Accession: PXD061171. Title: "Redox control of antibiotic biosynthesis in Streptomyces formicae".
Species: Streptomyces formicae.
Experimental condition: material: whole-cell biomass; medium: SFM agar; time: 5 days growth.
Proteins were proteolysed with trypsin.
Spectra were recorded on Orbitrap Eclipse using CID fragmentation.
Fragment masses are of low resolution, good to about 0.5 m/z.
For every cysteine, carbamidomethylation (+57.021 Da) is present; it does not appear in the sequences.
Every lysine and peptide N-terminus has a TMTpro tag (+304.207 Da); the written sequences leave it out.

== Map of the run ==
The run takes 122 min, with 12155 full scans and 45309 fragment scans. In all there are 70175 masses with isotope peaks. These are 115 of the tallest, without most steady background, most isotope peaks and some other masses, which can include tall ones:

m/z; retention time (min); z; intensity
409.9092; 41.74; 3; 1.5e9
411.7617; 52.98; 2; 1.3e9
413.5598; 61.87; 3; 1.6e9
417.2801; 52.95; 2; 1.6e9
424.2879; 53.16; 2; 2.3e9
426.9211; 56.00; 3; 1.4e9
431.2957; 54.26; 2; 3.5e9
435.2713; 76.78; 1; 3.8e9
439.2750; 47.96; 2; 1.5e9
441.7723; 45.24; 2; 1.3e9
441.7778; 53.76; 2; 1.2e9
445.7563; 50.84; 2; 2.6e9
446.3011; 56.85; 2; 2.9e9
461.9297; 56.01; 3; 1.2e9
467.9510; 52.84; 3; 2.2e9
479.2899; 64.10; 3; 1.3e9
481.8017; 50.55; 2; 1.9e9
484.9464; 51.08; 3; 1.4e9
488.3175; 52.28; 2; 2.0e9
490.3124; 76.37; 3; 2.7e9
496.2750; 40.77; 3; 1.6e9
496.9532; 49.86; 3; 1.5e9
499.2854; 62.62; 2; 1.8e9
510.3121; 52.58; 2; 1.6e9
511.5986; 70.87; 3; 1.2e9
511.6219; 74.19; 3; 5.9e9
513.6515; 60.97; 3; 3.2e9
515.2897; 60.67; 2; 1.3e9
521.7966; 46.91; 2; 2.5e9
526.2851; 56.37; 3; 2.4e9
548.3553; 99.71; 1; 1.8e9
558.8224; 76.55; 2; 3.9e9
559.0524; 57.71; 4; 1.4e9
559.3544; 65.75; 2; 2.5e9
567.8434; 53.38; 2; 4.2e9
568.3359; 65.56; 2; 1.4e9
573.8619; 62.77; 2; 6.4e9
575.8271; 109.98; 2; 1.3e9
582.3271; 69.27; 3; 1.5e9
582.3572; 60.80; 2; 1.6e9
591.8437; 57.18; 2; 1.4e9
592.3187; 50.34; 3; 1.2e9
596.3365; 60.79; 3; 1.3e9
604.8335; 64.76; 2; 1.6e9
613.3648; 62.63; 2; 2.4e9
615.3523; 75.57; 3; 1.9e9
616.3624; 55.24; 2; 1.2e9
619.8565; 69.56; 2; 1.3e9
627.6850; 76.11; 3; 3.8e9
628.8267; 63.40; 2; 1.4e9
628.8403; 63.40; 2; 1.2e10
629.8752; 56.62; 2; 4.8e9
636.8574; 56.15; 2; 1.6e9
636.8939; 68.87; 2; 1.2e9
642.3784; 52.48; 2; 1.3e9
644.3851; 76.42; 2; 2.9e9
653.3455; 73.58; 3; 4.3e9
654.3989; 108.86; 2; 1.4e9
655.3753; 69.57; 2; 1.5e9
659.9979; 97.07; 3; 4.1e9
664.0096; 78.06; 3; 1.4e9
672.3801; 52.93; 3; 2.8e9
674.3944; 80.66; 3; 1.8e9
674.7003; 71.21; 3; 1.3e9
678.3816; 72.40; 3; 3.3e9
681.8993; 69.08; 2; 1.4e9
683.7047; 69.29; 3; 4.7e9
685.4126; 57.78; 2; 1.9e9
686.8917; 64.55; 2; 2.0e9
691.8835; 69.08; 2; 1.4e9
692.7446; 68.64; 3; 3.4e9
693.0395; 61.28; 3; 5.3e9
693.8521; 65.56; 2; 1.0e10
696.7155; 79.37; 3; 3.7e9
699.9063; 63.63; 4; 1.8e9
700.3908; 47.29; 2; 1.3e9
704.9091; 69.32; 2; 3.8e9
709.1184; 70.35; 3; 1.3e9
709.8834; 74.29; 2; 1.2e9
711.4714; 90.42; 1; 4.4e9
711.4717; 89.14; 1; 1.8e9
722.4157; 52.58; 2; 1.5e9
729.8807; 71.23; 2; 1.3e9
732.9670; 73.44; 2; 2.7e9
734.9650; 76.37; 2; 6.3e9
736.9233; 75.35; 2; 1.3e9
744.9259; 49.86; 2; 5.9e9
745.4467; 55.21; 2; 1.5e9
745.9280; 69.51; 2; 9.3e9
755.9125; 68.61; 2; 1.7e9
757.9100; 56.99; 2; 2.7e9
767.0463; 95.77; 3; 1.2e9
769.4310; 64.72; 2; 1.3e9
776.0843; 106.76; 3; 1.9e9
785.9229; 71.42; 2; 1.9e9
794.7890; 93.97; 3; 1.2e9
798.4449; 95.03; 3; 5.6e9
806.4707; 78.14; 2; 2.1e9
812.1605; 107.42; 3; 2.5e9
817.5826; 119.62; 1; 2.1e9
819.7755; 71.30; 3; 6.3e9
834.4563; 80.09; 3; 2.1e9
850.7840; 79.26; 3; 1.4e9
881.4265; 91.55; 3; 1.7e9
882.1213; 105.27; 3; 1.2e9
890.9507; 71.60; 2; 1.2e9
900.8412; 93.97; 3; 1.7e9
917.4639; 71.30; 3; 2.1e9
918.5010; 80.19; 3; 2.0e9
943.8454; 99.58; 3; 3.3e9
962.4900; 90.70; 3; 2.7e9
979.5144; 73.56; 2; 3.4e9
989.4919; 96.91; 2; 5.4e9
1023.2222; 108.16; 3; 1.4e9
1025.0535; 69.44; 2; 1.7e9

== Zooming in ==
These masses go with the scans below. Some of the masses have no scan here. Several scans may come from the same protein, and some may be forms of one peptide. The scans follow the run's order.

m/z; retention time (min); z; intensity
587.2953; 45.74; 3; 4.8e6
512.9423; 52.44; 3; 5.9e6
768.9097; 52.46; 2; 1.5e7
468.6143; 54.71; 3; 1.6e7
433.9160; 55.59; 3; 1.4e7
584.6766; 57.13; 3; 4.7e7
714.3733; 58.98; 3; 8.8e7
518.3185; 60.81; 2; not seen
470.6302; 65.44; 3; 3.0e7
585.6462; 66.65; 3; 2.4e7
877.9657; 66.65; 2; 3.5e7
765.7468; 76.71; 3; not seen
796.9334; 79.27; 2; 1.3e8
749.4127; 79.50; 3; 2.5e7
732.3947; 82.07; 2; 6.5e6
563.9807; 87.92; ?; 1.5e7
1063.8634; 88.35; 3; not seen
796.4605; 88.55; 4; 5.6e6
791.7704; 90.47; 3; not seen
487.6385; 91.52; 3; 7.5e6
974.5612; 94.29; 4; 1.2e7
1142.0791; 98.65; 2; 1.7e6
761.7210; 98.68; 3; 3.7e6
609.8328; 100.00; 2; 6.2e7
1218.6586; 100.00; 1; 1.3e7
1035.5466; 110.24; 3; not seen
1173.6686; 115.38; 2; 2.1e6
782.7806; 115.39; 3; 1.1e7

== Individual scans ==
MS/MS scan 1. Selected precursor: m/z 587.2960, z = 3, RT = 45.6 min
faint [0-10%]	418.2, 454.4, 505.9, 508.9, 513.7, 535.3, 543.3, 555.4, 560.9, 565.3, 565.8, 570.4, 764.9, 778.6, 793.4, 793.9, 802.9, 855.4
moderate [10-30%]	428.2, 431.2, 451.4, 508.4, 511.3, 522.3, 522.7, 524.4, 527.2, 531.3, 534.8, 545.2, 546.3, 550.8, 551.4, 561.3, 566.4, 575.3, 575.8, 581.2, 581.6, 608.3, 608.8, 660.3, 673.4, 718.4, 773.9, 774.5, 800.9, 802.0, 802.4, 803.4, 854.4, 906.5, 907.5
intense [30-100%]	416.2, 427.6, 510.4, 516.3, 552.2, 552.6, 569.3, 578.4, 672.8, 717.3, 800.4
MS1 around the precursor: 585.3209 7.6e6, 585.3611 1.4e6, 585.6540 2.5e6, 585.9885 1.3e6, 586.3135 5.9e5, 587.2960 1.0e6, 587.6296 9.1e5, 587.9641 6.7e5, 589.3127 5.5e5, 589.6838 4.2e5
Peaks accounted for: 416.2 y4 | 545.2 y5 | 660.3 y6 | 717.3 y7 | 854.4 y8 | 427.6 y8^2 | 535.3 y10^2 | 418.2 b1 | 531.3 b2 | 778.6 b4 | 906.5 b5 | 522.3 b6^2 | 550.8 b7^2 | 608.3 b8^2 | 672.8 b9^2 | 764.9 b11^2 | 793.4 b12^2 | 546.3 y5 isotope | 718.4 y7 isotope | 855.4 y8 isotope | 907.5 b5 isotope
Putative IDs:
- LICSQHGDEPSGR 99%
Source protein: Putative carboxypeptidase (KY5_7109, A0A291QKS6)

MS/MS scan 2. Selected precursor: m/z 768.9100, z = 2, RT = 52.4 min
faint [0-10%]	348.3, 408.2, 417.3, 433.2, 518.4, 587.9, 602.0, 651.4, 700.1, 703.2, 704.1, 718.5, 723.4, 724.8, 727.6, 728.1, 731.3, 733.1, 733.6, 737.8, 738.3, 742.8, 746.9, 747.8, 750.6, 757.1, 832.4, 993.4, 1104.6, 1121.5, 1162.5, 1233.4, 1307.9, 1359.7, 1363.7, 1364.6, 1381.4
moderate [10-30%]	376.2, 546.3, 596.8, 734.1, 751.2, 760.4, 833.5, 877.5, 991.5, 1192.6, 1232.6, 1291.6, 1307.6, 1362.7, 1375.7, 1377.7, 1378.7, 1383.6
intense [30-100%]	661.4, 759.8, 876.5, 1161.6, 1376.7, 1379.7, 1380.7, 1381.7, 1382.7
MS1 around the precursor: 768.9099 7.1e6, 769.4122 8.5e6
Peaks accounted for: 876.5 y8 | 991.5 y9 | 1161.6 y11 | 376.2 b1 | 433.2 b2 | 546.3 b3 | 661.4 b4 | 833.5 b6 | 993.4 b7 | 1121.5 b8 | 1192.6 b9 | 1291.6 b10 | 1362.7 b11 | 348.3 a1 | 518.4 a3 | 759.8 precursor-18^2 | 877.5 y8 isotope | 1162.5 y11 isotope | 1363.7 b11 isotope
Putative IDs:
- AGLDTACQAVAR 99%
Source protein: Uncharacterized protein (KY5_3497c, A0A291QAL7)

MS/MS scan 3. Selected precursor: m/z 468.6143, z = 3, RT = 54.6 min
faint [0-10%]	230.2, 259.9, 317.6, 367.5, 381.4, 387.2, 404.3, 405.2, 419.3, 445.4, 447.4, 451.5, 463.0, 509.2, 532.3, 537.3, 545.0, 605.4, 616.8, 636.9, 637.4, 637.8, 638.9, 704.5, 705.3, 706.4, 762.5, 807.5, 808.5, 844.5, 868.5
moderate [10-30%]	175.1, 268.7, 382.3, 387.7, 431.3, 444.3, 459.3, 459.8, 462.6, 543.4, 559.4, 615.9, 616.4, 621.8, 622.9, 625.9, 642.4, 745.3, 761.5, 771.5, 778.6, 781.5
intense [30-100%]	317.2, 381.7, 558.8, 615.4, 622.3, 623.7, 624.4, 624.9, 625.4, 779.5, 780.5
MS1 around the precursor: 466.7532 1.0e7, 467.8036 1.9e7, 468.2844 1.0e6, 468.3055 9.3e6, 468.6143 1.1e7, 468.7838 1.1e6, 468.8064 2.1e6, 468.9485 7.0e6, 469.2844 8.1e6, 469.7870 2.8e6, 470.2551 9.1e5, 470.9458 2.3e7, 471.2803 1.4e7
Peaks accounted for: 175.1 y1 | 387.2 y3 | 444.3 y4 | 543.4 y5 | 642.4 y6 | 771.5 y7 | 259.9 b2^2 | 317.2 b3^2 | 381.7 b4^2 | 431.3 b5^2 | 509.2 b7^2 | 558.8 b8^2 | 868.5 y8-18 | 745.3 b4-17 | 844.5 b5-17 | 605.4 a3 | 615.4 b9^2 or b3-18 | 462.6 precursor-18^3 | 445.4 y4 isotope
Putative IDs:
- GRDEVVGVLR 99%
Source protein: Transcriptional regulator, MarR family (KY5_4990c, A0A291QEL6)

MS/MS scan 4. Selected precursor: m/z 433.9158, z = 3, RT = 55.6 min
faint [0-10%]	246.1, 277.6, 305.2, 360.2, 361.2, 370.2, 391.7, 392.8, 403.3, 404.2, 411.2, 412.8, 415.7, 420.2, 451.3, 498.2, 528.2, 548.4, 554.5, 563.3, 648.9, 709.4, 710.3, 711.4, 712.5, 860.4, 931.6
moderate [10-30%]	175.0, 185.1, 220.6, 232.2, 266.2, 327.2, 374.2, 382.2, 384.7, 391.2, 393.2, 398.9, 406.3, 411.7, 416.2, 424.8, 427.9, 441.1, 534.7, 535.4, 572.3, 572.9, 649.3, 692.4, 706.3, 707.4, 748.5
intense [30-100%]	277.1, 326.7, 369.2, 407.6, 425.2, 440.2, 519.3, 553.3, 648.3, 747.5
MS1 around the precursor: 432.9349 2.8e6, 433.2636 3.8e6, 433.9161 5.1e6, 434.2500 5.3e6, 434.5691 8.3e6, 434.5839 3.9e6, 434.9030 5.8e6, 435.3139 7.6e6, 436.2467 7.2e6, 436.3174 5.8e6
Peaks accounted for: 175.0 y1 | 232.2 y2 | 369.2 y3 | 440.2 y4 | 220.6 y4^2 | 553.3 y5 | 277.1 y5^2 | 326.7 y6^2 | 391.2 y7^2 | 404.2 b1 | 519.3 b2 | 648.3 b3 | 747.5 b4 | 374.2 b4^2 | 860.4 b5 | 931.6 b6 | 534.7 b7^2 | 563.3 b8^2 | 185.1 y3^2 or y5^3 | 427.9 precursor-18^3 | 370.2 y3 isotope | 441.1 y4 isotope | 554.5 y5 isotope | 748.5 b4 isotope
Putative IDs:
- VDEVLAHGR 99%
Source protein: Zinc finger CGNR domain-containing protein (KY5_2773, A0A291Q7U6)

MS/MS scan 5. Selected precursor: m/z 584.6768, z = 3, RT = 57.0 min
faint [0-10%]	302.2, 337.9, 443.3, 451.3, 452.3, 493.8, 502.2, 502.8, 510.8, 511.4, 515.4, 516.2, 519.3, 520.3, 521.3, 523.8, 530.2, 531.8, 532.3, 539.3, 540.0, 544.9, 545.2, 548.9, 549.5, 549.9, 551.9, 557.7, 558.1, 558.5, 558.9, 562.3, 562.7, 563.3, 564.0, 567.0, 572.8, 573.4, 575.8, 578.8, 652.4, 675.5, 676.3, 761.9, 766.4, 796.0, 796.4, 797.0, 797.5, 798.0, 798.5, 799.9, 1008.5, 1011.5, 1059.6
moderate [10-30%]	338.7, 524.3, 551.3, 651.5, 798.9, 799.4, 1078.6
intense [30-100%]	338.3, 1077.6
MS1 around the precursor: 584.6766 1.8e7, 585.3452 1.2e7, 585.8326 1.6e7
Peaks accounted for: 451.3 y1 | 651.5 y3 | 766.4 y4 | 1077.6 y7 | 539.3 y7^2 | 675.5 b3 | 338.3 b3^2 | 443.3 b5^2 | 551.3 b7^2 | 562.3 y2-18 | 452.3 y1 isotope | 652.4 y3 isotope | 676.3 b3 isotope | 1078.6 y7 isotope
Putative IDs:
- RVDPLTDAEK 98%
Source protein: Putative carboxypeptidase (KY5_7109, A0A291QKS6)

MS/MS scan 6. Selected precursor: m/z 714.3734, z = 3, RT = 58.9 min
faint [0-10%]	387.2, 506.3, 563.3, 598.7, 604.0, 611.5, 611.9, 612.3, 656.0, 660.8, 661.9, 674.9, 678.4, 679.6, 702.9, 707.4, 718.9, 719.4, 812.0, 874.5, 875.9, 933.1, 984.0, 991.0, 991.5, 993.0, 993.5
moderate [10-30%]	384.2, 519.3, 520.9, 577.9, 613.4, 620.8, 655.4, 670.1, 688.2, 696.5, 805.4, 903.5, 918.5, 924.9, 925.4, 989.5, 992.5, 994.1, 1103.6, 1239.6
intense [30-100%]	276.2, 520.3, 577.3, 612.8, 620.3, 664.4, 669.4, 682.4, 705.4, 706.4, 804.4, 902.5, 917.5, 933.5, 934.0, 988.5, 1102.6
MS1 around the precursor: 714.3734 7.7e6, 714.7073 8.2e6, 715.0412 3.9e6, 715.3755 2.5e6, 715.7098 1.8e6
Peaks accounted for: 276.2 y2 | 519.3 y4 | 705.4 y5 | 804.4 y6 | 917.5 y7 | 988.5 y8 | 1102.6 y9 | 1239.6 y10 | 620.3 y10^2 | 670.1 y11^2 | 520.3 b2 | 706.4 b4 | 902.5 b6 | 612.8 b9^2 | 669.4 b10^2 | 719.4 b11^2 | 875.9 b13^2 | 933.5 b14^2 | 984.0 b15^2 | 611.5 y10-18^2 | 604.0 b9-18^2 | 678.4 a4 | 874.5 a6 | 577.3 b3 or b8^2 | 688.2 y5-17 or b4-18 | 707.4 b4 isotope | 805.4 y6 isotope | 903.5 b6 isotope | 918.5 y7 isotope | 989.5 y8 isotope | 1103.6 y9 isotope
Putative IDs:
- NTGEPVHNAIVWQDTR 99%
Source protein: Glycerol kinase (glpK, A0A291Q433)

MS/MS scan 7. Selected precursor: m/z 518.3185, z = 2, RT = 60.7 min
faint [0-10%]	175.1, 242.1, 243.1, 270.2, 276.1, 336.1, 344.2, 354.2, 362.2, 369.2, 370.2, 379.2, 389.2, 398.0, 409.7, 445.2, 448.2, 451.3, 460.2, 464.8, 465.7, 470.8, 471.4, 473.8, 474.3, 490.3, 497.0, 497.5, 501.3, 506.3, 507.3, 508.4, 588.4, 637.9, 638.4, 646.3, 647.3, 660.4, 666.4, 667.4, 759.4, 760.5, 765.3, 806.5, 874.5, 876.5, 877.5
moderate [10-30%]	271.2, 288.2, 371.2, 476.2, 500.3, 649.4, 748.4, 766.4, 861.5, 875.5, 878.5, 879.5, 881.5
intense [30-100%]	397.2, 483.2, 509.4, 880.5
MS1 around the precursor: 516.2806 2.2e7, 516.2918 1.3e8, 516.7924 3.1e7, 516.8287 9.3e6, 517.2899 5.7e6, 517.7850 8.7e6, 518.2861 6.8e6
Peaks accounted for: 175.1 y1 | 288.2 y2 | 660.4 y6 | 507.3 b2 | 649.4 b4 | 748.4 b5 | 861.5 b6 | 270.2 y2-18 | 271.2 y2-17 | 509.4 precursor-18^2
Putative IDs:
- AMAAVIR 90%
Source protein: Putative carboxypeptidase (KY5_7109, A0A291QKS6)

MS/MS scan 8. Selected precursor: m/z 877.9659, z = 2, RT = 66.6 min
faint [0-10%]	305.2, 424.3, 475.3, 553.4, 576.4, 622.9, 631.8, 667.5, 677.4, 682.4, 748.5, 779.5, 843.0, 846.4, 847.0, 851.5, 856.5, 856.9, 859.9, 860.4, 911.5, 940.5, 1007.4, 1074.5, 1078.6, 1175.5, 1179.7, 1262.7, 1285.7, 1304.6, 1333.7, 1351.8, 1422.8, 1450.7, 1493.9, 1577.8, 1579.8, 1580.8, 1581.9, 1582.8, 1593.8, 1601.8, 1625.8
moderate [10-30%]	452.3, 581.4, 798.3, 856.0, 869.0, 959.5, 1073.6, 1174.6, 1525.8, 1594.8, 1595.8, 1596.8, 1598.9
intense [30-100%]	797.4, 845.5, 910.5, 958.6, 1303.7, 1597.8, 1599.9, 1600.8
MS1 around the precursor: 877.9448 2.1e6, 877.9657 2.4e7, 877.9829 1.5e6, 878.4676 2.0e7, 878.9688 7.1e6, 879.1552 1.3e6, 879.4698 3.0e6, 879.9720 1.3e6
Peaks accounted for: 475.3 y5 | 576.4 y6 | 677.4 y7 | 748.5 y8 | 845.5 y9 | 958.6 y10 | 1073.6 y11 | 1174.6 y12 | 1303.7 y13 | 452.3 b1 | 581.4 b2 | 682.4 b3 | 797.4 b4 | 910.5 b5 | 1078.6 b7 | 1179.7 b8 | 1351.8 b10 | 1422.8 b11 | 1493.9 b12 | 1580.8 b13 | 940.5 y10-18 | 1285.7 y13-18 | 779.5 b4-18 | 1262.7 b9-18 | 1333.7 b10-18 | 424.3 a1 | 553.4 a2 | 869.0 precursor-18^2 | 798.3 b4 isotope | 846.4 y9 isotope | 911.5 b5 isotope | 959.5 y10 isotope | 1074.5 y11 isotope | 1175.5 y12 isotope | 1304.6 y13 isotope | 1581.9 b13 isotope
Putative IDs:
- FETDLPATTAAASR 99%
Source protein: Aminopeptidase N (KY5_1979c, A0A291Q691)

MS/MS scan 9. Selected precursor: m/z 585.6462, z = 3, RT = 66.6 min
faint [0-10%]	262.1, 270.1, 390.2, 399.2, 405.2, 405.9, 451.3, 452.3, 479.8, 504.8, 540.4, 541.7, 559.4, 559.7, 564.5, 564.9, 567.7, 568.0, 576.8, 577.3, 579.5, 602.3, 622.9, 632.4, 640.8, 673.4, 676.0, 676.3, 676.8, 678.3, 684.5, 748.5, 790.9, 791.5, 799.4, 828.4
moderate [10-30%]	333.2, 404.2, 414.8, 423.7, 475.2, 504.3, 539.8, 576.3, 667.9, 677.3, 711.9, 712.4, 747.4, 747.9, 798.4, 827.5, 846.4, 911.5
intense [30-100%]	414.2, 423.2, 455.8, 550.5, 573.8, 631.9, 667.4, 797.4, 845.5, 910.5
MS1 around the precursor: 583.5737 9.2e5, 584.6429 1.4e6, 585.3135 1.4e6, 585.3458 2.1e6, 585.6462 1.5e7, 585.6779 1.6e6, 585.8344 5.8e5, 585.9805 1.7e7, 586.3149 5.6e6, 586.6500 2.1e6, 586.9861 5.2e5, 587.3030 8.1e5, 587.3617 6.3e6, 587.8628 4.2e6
The same neutral mass as scan 8, at another charge and at about the same time. The peaks in common include scan 8's b1, b4, b5, y5, y6, y7 and y9.
Peaks accounted for: 333.2 y3 | 404.2 y4 | 475.2 y5 | 576.3 y6 | 677.3 y7 | 845.5 y9 | 423.2 y9^2 | 479.8 y10^2 | 452.3 b1 | 797.4 b4 | 910.5 b5 | 455.8 b5^2 | 504.3 b6^2 | 539.8 b7^2 | 676.3 b10^2 | 711.9 b11^2 | 747.4 b12^2 | 790.9 b13^2 | 827.5 y9-18 | 631.9 b9-18^2 | 667.4 b10-18^2 | 405.2 y4 isotope | 678.3 y7 isotope | 798.4 b4 isotope | 828.4 y9-18 isotope | 846.4 y9 isotope | 911.5 b5 isotope
Putative IDs:
- FETDLPATTAAASR 99%
Source protein: Aminopeptidase N (KY5_1979c, A0A291Q691)

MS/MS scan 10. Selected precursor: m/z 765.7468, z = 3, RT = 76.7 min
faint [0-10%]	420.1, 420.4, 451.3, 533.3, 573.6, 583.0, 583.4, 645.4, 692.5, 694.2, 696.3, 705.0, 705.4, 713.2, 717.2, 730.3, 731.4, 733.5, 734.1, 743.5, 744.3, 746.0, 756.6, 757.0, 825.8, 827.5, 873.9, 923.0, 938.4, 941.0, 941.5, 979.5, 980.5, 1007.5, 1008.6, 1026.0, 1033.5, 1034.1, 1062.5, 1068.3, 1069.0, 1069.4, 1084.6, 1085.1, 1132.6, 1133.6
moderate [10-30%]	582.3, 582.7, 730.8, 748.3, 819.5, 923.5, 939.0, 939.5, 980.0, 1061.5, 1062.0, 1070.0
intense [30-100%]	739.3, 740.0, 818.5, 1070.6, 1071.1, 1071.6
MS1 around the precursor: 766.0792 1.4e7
Peaks accounted for: 451.3 y3 | 1007.5 y9 | 582.3 y10^2 | 739.3 y14^2 | 420.1 b1 | 818.5 b5 | 1132.6 b9 | 923.0 b16^2 | 980.0 b17^2 | 1061.5 b18^2 | 748.3 y7-17 | 692.5 b11-18^2 | 730.8 y14-17^2 or y14-18^2 | 819.5 b5 isotope | 1008.6 y9 isotope
Putative IDs:
- DLIGDAAGDRLEASGVLYR 99%
Source protein: Uncharacterized protein (KY5_6409c, A0A291QIS1)

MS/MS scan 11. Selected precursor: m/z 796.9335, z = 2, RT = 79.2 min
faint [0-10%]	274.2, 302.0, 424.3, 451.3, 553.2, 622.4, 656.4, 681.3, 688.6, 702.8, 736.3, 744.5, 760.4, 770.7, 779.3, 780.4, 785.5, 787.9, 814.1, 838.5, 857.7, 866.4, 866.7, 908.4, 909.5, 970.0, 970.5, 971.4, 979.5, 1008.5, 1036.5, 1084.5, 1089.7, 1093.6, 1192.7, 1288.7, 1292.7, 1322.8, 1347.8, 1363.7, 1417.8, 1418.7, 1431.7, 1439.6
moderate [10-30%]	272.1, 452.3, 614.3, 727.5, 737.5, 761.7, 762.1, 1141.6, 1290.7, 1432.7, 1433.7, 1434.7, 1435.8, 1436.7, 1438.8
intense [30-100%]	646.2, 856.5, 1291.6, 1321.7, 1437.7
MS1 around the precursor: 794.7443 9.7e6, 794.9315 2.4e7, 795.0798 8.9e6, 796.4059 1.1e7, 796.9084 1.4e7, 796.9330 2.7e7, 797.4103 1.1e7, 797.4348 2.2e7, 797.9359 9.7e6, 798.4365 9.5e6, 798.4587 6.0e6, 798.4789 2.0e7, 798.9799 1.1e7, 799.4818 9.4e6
Peaks accounted for: 272.1 y2 | 614.3 y6 | 727.5 y7 | 856.5 y8 | 971.4 y9 | 1084.5 y10 | 1141.6 y11 | 452.3 b1 | 622.4 b3 | 737.5 b4 | 866.4 b5 | 979.5 b6 | 1036.5 b7 | 1093.6 b8 | 1192.7 b9 | 1321.7 b10 | 1418.7 b11 | 424.3 a1 | 1008.5 a7 | 787.9 precursor-18^2 | 1322.8 b10 isotope
Putative IDs:
- FGLDEIGGVEPR 99%
Source protein: DNA repair protein RecN (KY5_1680c, A0A291Q588)

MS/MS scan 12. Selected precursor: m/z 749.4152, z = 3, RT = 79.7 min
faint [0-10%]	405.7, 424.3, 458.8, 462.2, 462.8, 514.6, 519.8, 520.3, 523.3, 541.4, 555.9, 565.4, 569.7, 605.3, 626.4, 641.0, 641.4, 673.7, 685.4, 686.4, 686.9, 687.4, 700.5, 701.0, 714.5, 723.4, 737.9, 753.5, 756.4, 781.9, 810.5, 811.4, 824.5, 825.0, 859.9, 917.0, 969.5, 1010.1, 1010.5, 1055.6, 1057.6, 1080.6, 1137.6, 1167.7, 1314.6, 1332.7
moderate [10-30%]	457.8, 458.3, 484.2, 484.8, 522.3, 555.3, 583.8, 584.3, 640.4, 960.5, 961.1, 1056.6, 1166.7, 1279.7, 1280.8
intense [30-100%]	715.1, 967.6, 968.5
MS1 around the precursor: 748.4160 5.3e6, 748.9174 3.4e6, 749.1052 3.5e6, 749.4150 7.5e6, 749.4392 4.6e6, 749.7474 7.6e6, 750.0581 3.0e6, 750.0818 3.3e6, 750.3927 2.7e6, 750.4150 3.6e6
Peaks accounted for: 522.3 y4 | 685.4 y5 | 756.4 y6 | 967.6 y8 | 484.8 y8^2 | 1080.6 y9 | 1137.6 y10 | 640.4 b3 | 753.5 b4 | 810.5 b5 | 1166.7 b9 | 583.8 b9^2 | 1279.7 b10 | 1010.5 a7 | 523.3 y4 isotope | 1167.7 b9 isotope
Putative IDs:
- TYAIGLDAGIPNAYPHLR 99%
Source protein: Dihydrofolate reductase (KY5_5564, A0A291QG42)

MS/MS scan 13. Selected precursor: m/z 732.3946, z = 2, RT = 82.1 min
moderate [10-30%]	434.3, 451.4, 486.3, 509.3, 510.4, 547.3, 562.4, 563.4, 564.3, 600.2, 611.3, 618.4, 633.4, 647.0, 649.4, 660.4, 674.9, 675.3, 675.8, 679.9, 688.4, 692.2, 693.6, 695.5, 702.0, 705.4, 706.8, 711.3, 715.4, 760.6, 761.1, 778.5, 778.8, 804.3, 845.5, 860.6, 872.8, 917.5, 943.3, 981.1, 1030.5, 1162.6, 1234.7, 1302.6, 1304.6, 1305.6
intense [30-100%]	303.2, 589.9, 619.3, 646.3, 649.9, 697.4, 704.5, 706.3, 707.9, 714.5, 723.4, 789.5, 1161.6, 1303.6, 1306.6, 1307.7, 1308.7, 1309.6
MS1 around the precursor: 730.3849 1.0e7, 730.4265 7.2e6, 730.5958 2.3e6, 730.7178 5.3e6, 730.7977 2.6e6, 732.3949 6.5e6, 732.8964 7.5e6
Peaks accounted for: 303.2 y3 | 675.3 y6 | 804.3 y7 | 917.5 y8 | 1030.5 y9 | 434.3 b1 | 547.3 b2 | 660.4 b3 | 789.5 b4 | 860.6 b5 | 1161.6 b7 | 723.4 precursor-18^2 | 1162.6 b7 isotope
Putative IDs:
- ELLEAWDAGR 99%
Source protein: MerR family transcriptional regulator (J4032_36245, A0ABY3WU52)

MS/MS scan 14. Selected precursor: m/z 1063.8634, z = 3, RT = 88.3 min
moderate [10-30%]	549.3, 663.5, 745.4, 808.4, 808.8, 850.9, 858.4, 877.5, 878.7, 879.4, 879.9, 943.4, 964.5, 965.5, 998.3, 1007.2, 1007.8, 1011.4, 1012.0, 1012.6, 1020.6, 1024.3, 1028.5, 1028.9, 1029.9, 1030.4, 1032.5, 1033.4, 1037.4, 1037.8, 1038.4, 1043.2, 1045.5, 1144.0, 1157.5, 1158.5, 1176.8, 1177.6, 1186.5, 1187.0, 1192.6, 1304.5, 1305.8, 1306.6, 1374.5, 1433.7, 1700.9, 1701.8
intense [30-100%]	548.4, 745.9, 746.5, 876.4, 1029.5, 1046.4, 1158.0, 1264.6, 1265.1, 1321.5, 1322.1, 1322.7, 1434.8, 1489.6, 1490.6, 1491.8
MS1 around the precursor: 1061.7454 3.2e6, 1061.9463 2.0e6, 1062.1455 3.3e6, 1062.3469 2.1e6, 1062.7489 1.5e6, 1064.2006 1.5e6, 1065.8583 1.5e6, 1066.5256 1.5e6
Peaks accounted for: 548.4 y2 | 663.5 y3 | 876.4 y6 | 808.4 b13^2 | 1029.5 b17^2 | 1158.0 b19^2 | 1186.5 b20^2 | 1264.6 b22^2 | 1321.5 b23^2 | 745.4 y4-17 | 1045.5 y7-17 | 858.4 b14^2 or y6-18 | 549.3 y2 isotope | 877.5 y6 isotope
Putative IDs:
- HDVGEAVCEAGADVLNDAWGGVDPK 90%
Source protein: Dihydropteroate synthase (KY5_5247c, A0A291QFP5)

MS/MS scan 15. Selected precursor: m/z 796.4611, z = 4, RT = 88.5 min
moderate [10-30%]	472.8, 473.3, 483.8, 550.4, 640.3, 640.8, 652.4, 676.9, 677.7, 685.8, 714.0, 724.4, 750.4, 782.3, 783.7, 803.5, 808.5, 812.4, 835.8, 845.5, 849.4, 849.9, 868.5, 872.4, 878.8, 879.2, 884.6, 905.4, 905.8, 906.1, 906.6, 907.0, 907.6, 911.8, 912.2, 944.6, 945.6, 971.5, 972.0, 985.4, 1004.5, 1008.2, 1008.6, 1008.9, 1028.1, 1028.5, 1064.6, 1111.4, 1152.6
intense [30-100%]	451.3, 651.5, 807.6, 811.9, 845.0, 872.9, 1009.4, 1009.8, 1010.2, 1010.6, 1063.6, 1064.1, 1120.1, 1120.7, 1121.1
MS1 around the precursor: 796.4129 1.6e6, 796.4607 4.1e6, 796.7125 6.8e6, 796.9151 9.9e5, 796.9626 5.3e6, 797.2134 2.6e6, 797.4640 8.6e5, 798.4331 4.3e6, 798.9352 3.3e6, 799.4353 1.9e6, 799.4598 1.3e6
Peaks accounted for: 451.3 y1 | 550.4 y2 | 651.5 y3 | 750.4 y4 | 807.6 y5 | 944.6 y6 | 472.8 y6^2 | 803.5 b5 | 1152.6 b8 | 849.4 b10^2 | 971.5 b12^2 | 1028.1 b13^2 | 1064.1 b14^2 | 1120.1 b15^2 | 811.9 b17^3 | 845.0 b18^3 | 652.4 y3 isotope | 808.5 y5 isotope | 945.6 y6 isotope
Putative IDs:
- LDAAQYADIKDELALHGVTVK 99%
Source protein: Putative carboxypeptidase (KY5_7109, A0A291QKS6)

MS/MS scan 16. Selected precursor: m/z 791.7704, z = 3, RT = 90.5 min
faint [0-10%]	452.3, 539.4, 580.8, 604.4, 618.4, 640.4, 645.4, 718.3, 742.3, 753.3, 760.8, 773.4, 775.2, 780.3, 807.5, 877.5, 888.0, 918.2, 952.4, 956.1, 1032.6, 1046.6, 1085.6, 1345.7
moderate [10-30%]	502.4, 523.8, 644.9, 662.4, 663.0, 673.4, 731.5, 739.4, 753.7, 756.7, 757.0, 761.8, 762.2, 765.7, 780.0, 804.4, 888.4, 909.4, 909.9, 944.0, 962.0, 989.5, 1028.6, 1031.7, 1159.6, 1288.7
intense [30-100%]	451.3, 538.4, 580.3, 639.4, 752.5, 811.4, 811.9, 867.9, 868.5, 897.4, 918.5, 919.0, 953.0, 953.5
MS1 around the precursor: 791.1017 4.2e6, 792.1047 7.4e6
Peaks accounted for: no assignments
Putative IDs: no confident match

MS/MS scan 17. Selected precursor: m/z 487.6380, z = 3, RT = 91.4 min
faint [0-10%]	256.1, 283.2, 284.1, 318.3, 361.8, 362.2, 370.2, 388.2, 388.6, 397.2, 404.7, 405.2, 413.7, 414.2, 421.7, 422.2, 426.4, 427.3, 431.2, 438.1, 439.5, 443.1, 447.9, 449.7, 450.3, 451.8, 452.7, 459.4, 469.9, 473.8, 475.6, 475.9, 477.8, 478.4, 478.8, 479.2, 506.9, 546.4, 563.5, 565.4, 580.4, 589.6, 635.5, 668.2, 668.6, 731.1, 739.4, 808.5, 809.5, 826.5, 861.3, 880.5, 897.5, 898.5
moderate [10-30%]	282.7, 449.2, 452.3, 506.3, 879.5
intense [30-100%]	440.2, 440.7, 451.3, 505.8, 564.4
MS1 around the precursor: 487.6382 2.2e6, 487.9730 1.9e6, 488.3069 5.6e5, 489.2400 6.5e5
Peaks accounted for: 451.3 y1 | 564.4 y2 | 282.7 y2^2 | 739.4 b4 | 370.2 b4^2 | 826.5 b5 | 413.7 b5^2 | 897.5 b6 | 449.2 b6^2 | 505.8 b7^2 | 546.4 y2-18 | 879.5 b6-18 | 440.2 b6-18^2 | 565.4 y2 isotope | 880.5 b6-18 isotope | 898.5 b6 isotope
Putative IDs:
- GYTLSAIK 70%
- GYTLASIK 5%

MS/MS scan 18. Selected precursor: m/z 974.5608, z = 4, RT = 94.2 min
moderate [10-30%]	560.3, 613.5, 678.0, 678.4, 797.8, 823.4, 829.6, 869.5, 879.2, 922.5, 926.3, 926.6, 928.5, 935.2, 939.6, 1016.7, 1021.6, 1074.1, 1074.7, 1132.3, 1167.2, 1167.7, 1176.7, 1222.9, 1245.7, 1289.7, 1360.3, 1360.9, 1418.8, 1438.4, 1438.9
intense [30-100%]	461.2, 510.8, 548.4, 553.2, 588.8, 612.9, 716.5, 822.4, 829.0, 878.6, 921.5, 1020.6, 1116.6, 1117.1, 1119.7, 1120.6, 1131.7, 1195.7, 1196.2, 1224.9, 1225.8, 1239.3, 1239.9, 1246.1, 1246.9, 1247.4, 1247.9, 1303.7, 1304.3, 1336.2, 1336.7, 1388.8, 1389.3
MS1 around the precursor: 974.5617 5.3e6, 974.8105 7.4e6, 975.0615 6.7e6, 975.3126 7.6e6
Peaks accounted for: 548.4 y2 | 1224.9 y5 | 612.9 y5^2 | 878.6 y7^2 | 935.2 y8^2 | 1016.7 y9^2 | 1167.2 y12^2 | 1195.7 y13^2 | 797.8 y13^3 | 1239.3 y14^2 | 1303.7 y15^2 | 1360.3 y16^2 | 1388.8 y17^2 | 1438.4 y18^2 | 822.4 b5 | 921.5 b6 | 1020.6 b7 | 1119.7 b8 | 560.3 b8^2 | 1176.7 b9 | 1289.7 b10 | 1418.8 b11 | 1336.2 b20^2 | 823.4 b5 isotope | 922.5 b6 isotope | 1021.6 b7 isotope | 1120.6 b8 isotope | 1225.8 y5 isotope
Putative IDs:
- SDTVDVVVGLESGADDYIVKPFKPK 99%
Source protein: DNA-binding response regulator MtrA (mtrA, A0ABY3WS46)

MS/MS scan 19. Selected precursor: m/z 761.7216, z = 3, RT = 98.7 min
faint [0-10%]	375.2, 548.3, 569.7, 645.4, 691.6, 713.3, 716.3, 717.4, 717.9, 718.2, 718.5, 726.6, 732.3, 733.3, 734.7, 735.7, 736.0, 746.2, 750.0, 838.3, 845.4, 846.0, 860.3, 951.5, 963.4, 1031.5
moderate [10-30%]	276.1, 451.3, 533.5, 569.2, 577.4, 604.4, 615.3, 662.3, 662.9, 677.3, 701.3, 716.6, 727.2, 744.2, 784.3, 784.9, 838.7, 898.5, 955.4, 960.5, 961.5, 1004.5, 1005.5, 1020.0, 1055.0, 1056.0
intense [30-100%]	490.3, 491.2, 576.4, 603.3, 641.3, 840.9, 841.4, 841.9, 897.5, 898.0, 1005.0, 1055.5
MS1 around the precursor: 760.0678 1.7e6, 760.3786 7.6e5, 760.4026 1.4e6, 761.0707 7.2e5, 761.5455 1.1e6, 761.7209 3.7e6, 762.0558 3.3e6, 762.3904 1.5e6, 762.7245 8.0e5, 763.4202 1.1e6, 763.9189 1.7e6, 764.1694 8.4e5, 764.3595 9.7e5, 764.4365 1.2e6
Peaks accounted for: 276.1 y2 | 375.2 y3 | 490.3 y4 | 603.3 y5 | 716.6 y6 | 960.5 y8 | 1031.5 y9 | 732.3 y13^2 | 576.4 b3 | 951.5 b6 | 662.3 b10^2 | 784.9 b12^2 | 841.4 b13^2 | 897.5 b14^2 | 955.4 b15^2 | 1005.0 b16^2 | 1055.0 b17^2 | 548.3 a3 | 491.2 y4 isotope | 577.4 b3 isotope | 604.4 y5 isotope
Putative IDs:
- SLAPFMDADADEILDVTR 99%
Source protein: Aminopeptidase N (KY5_1979c, A0A291Q691)

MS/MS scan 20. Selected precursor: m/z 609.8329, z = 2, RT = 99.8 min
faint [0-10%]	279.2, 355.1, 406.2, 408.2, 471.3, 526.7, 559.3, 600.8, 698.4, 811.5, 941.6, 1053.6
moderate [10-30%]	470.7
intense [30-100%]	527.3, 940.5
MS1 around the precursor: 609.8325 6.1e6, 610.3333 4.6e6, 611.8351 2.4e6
Peaks accounted for: 279.2 y2 | 408.2 y3 | 698.4 b3 | 811.5 b4 | 940.5 b5 | 470.7 b5^2 | 1053.6 b6 | 406.2 a1 | 600.8 precursor-18^2 | 941.6 b5 isotope
Putative IDs:
- ETYLELF 99%
Source protein: Uncharacterized protein (KY5_5092c, A0A291QE77)

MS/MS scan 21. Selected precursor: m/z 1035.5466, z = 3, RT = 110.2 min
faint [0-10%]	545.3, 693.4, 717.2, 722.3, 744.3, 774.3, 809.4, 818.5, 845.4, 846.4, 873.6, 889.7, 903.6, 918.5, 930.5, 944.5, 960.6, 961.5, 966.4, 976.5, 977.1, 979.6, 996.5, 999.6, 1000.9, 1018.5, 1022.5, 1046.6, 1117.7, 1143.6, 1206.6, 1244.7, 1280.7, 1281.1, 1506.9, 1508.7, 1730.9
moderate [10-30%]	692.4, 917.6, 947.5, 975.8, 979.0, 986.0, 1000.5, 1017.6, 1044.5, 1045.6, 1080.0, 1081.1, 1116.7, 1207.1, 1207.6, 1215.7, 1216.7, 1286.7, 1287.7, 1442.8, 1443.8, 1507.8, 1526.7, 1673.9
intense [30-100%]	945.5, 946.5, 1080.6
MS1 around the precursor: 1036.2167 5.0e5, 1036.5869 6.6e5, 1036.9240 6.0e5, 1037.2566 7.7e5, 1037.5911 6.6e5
Peaks accounted for: 545.3 y4 | 692.4 y5 | 945.5 y8 | 1044.5 y9 | 1244.7 y11 | 1143.6 y22^2 | 818.5 b5 | 917.6 b6 | 1045.6 b8 | 1116.7 b9 | 1215.7 b10 | 1286.7 b11 | 1442.8 b13 | 1730.9 b15 | 930.5 b16^2 | 1080.0 b19^2 | 1207.1 b22^2 | 1017.6 a8 | 986.0 y18-17^2 or y18-18^2 | 693.4 y5 isotope | 918.5 b6 isotope | 946.5 y8 isotope | 1046.6 b8 isotope | 1117.7 b9 isotope | 1216.7 b10 isotope | 1287.7 b11 isotope | 1443.8 b13 isotope
Putative IDs:
- LDADVVGAAVAGVCQEAEVPGVFAWLR at M+1 99%
Source protein: Uncharacterized protein (KY5_3497c, A0A291QAL7)

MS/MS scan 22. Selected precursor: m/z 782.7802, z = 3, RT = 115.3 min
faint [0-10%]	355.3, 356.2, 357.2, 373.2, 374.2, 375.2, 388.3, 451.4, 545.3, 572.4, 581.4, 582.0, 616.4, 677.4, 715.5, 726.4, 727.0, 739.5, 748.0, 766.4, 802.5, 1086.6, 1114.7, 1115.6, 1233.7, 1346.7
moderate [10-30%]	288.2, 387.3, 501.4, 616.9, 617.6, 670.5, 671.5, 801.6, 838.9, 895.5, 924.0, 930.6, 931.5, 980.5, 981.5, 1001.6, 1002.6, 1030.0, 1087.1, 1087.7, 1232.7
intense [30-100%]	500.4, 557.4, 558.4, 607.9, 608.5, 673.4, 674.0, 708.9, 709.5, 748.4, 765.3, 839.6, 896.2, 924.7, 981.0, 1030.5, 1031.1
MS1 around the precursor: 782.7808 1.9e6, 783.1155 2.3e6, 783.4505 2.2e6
Peaks accounted for: 288.2 y2 | 387.3 y3 | 500.4 y4 | 557.4 y5 | 670.5 y6 | 801.6 y7 | 930.6 y8 | 1001.6 y9 | 1114.7 y10 | 616.4 b3 | 715.5 b4 | 581.4 b8^2 | 1232.7 b9 | 616.9 b9^2 | 673.4 b10^2 | 708.9 b11^2 | 838.9 b13^2 | 895.5 b14^2 | 924.0 b15^2 | 981.0 b16^2 | 1030.5 b17^2 | 1086.6 b18^2 | 607.9 b9-18^2 | 388.3 y3 isotope | 558.4 y5 isotope | 671.5 y6 isotope | 802.5 y7 isotope | 931.5 y8 isotope | 1002.6 y9 isotope | 1233.7 b9 isotope
Putative IDs:
- VLVVDDDTALAEMLGIVLR 90%
Source protein: DNA-binding response regulator MtrA (mtrA, A0ABY3WS46)

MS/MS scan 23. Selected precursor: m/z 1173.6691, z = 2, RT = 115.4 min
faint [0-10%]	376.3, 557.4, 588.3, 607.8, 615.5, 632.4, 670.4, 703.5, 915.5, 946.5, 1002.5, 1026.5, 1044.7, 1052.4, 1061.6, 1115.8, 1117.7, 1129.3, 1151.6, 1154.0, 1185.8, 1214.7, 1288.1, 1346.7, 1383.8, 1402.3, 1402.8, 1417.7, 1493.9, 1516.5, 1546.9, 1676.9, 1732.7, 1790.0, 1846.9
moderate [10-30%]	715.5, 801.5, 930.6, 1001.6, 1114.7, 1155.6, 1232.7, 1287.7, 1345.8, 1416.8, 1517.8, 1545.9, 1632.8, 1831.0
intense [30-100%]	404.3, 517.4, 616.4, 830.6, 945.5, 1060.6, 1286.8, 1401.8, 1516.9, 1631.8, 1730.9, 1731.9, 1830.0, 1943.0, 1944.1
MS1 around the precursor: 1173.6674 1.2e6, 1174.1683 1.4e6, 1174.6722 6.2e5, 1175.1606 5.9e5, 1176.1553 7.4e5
The same neutral mass as scan 22, at another charge and at about the same time. Shared peaks include scan 22's b4, b9, y5, y6, y7, y8, y9 and y10.
Peaks accounted for: 557.4 y5 | 670.4 y6 | 801.5 y7 | 930.6 y8 | 1001.6 y9 | 1114.7 y10 | 1185.8 y11 | 1286.8 y12 | 1401.8 y13 | 1516.9 y14 | 1631.8 y15 | 1730.9 y16 | 1830.0 y17 | 915.5 y17^2 | 1943.0 y18 | 404.3 b1 | 517.4 b2 | 616.4 b3 | 715.5 b4 | 830.6 b5 | 945.5 b6 | 1060.6 b7 | 1232.7 b9 | 1345.8 b10 | 1416.8 b11 | 1545.9 b12 | 1676.9 b13 | 1790.0 b14 | 1846.9 b15 | 1383.8 y13-18 | 1214.7 b9-18 | 376.3 a1 | 588.3 a3 | 946.5 b6 isotope | 1002.5 y9 isotope | 1061.6 b7 isotope | 1115.8 y10 isotope | 1287.7 y12 isotope | 1346.7 b10 isotope | 1417.7 b11 isotope | 1517.8 y14 isotope | 1546.9 b12 isotope | 1632.8 y15 isotope | 1731.9 y16 isotope | 1831.0 y17 isotope | 1944.1 y18 isotope
Putative IDs:
- VLVVDDDTALAEMLGIVLR 99%
Source protein: DNA-binding response regulator MtrA (mtrA, A0ABY3WS46)

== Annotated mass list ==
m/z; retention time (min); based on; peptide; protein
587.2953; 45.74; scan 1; LICSQHGDEPSGR; Putative carboxypeptidase (A0A291QKS6)
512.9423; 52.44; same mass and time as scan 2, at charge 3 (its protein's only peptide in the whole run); AGLDTACQAVAR; Uncharacterized protein (A0A291QAL7) (rests on one peptide)
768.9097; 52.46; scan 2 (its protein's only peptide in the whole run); AGLDTACQAVAR; Uncharacterized protein (A0A291QAL7) (rests on one peptide)
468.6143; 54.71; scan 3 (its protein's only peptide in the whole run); GRDEVVGVLR; Transcriptional regulator, MarR family (A0A291QEL6) (rests on one peptide)
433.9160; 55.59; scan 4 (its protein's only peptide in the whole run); VDEVLAHGR; Zinc finger CGNR domain-containing protein (A0A291Q7U6) (rests on one peptide)
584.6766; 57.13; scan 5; RVDPLTDAEK; Putative carboxypeptidase (A0A291QKS6)
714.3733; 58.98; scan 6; NTGEPVHNAIVWQDTR; glpK
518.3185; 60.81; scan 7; AMAAVIR; Putative carboxypeptidase (A0A291QKS6)
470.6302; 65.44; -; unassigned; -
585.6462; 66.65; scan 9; FETDLPATTAAASR; Aminopeptidase N (A0A291Q691)
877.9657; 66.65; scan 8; FETDLPATTAAASR; Aminopeptidase N (A0A291Q691)
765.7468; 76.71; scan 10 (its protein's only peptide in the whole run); DLIGDAAGDRLEASGVLYR; Uncharacterized protein (A0A291QIS1) (rests on one peptide)
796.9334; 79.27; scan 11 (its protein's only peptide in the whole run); FGLDEIGGVEPR; DNA repair protein RecN (A0A291Q588) (rests on one peptide)
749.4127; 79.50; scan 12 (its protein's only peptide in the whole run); TYAIGLDAGIPNAYPHLR; Dihydrofolate reductase (A0A291QG42) (rests on one peptide)
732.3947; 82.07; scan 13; ELLEAWDAGR; MerR family transcriptional regulator (A0ABY3WU52)
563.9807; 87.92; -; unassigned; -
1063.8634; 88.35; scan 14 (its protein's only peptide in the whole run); HDVGEAVCEAGADVLNDAWGGVDPK; Dihydropteroate synthase (A0A291QFP5) (rests on one peptide)
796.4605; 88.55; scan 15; LDAAQYADIKDELALHGVTVK; Putative carboxypeptidase (A0A291QKS6)
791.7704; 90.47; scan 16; unassigned; -
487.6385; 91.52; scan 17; GYTLSAIK (uncertain); -
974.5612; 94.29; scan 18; SDTVDVVVGLESGADDYIVKPFKPK; mtrA
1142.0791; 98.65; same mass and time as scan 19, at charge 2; SLAPFMDADADEILDVTR; Aminopeptidase N (A0A291Q691)
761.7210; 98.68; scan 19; SLAPFMDADADEILDVTR; Aminopeptidase N (A0A291Q691)
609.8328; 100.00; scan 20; ETYLELF; Uncharacterized protein (A0A291QE77)
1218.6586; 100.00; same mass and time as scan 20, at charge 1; ETYLELF; Uncharacterized protein (A0A291QE77)
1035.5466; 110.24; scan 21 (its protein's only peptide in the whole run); LDADVVGAAVAGVCQEAEVPGVFAWLR at M+1; Uncharacterized protein (A0A291QAL7) (rests on one peptide)
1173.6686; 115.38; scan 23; VLVVDDDTALAEMLGIVLR; mtrA
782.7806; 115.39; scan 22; VLVVDDDTALAEMLGIVLR; mtrA

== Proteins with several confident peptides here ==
- Scans 1, 5, 7 and 15: 4 peptides of Putative carboxypeptidase (KY5_7109, A0A291QKS6). These scans cover residues 95-107, 172-178, 283-292 and 367-387 of its 426 residues.
- Scans 2 and 21: 2 peptides of Uncharacterized protein (KY5_3497c, A0A291QAL7). These scans cover residues 371-397 and 548-559 of its 1126 residues.
- Scans 8, 9 and 19: 2 peptides of Aminopeptidase N (KY5_1979c, A0A291Q691). These scans cover residues 213-230 and 497-510 of its 842 residues.
- Scans 18, 22 and 23: 2 peptides of DNA-binding response regulator MtrA (mtrA, A0ABY3WS46). These scans cover residues 9-27 and 87-111 of its 229 residues.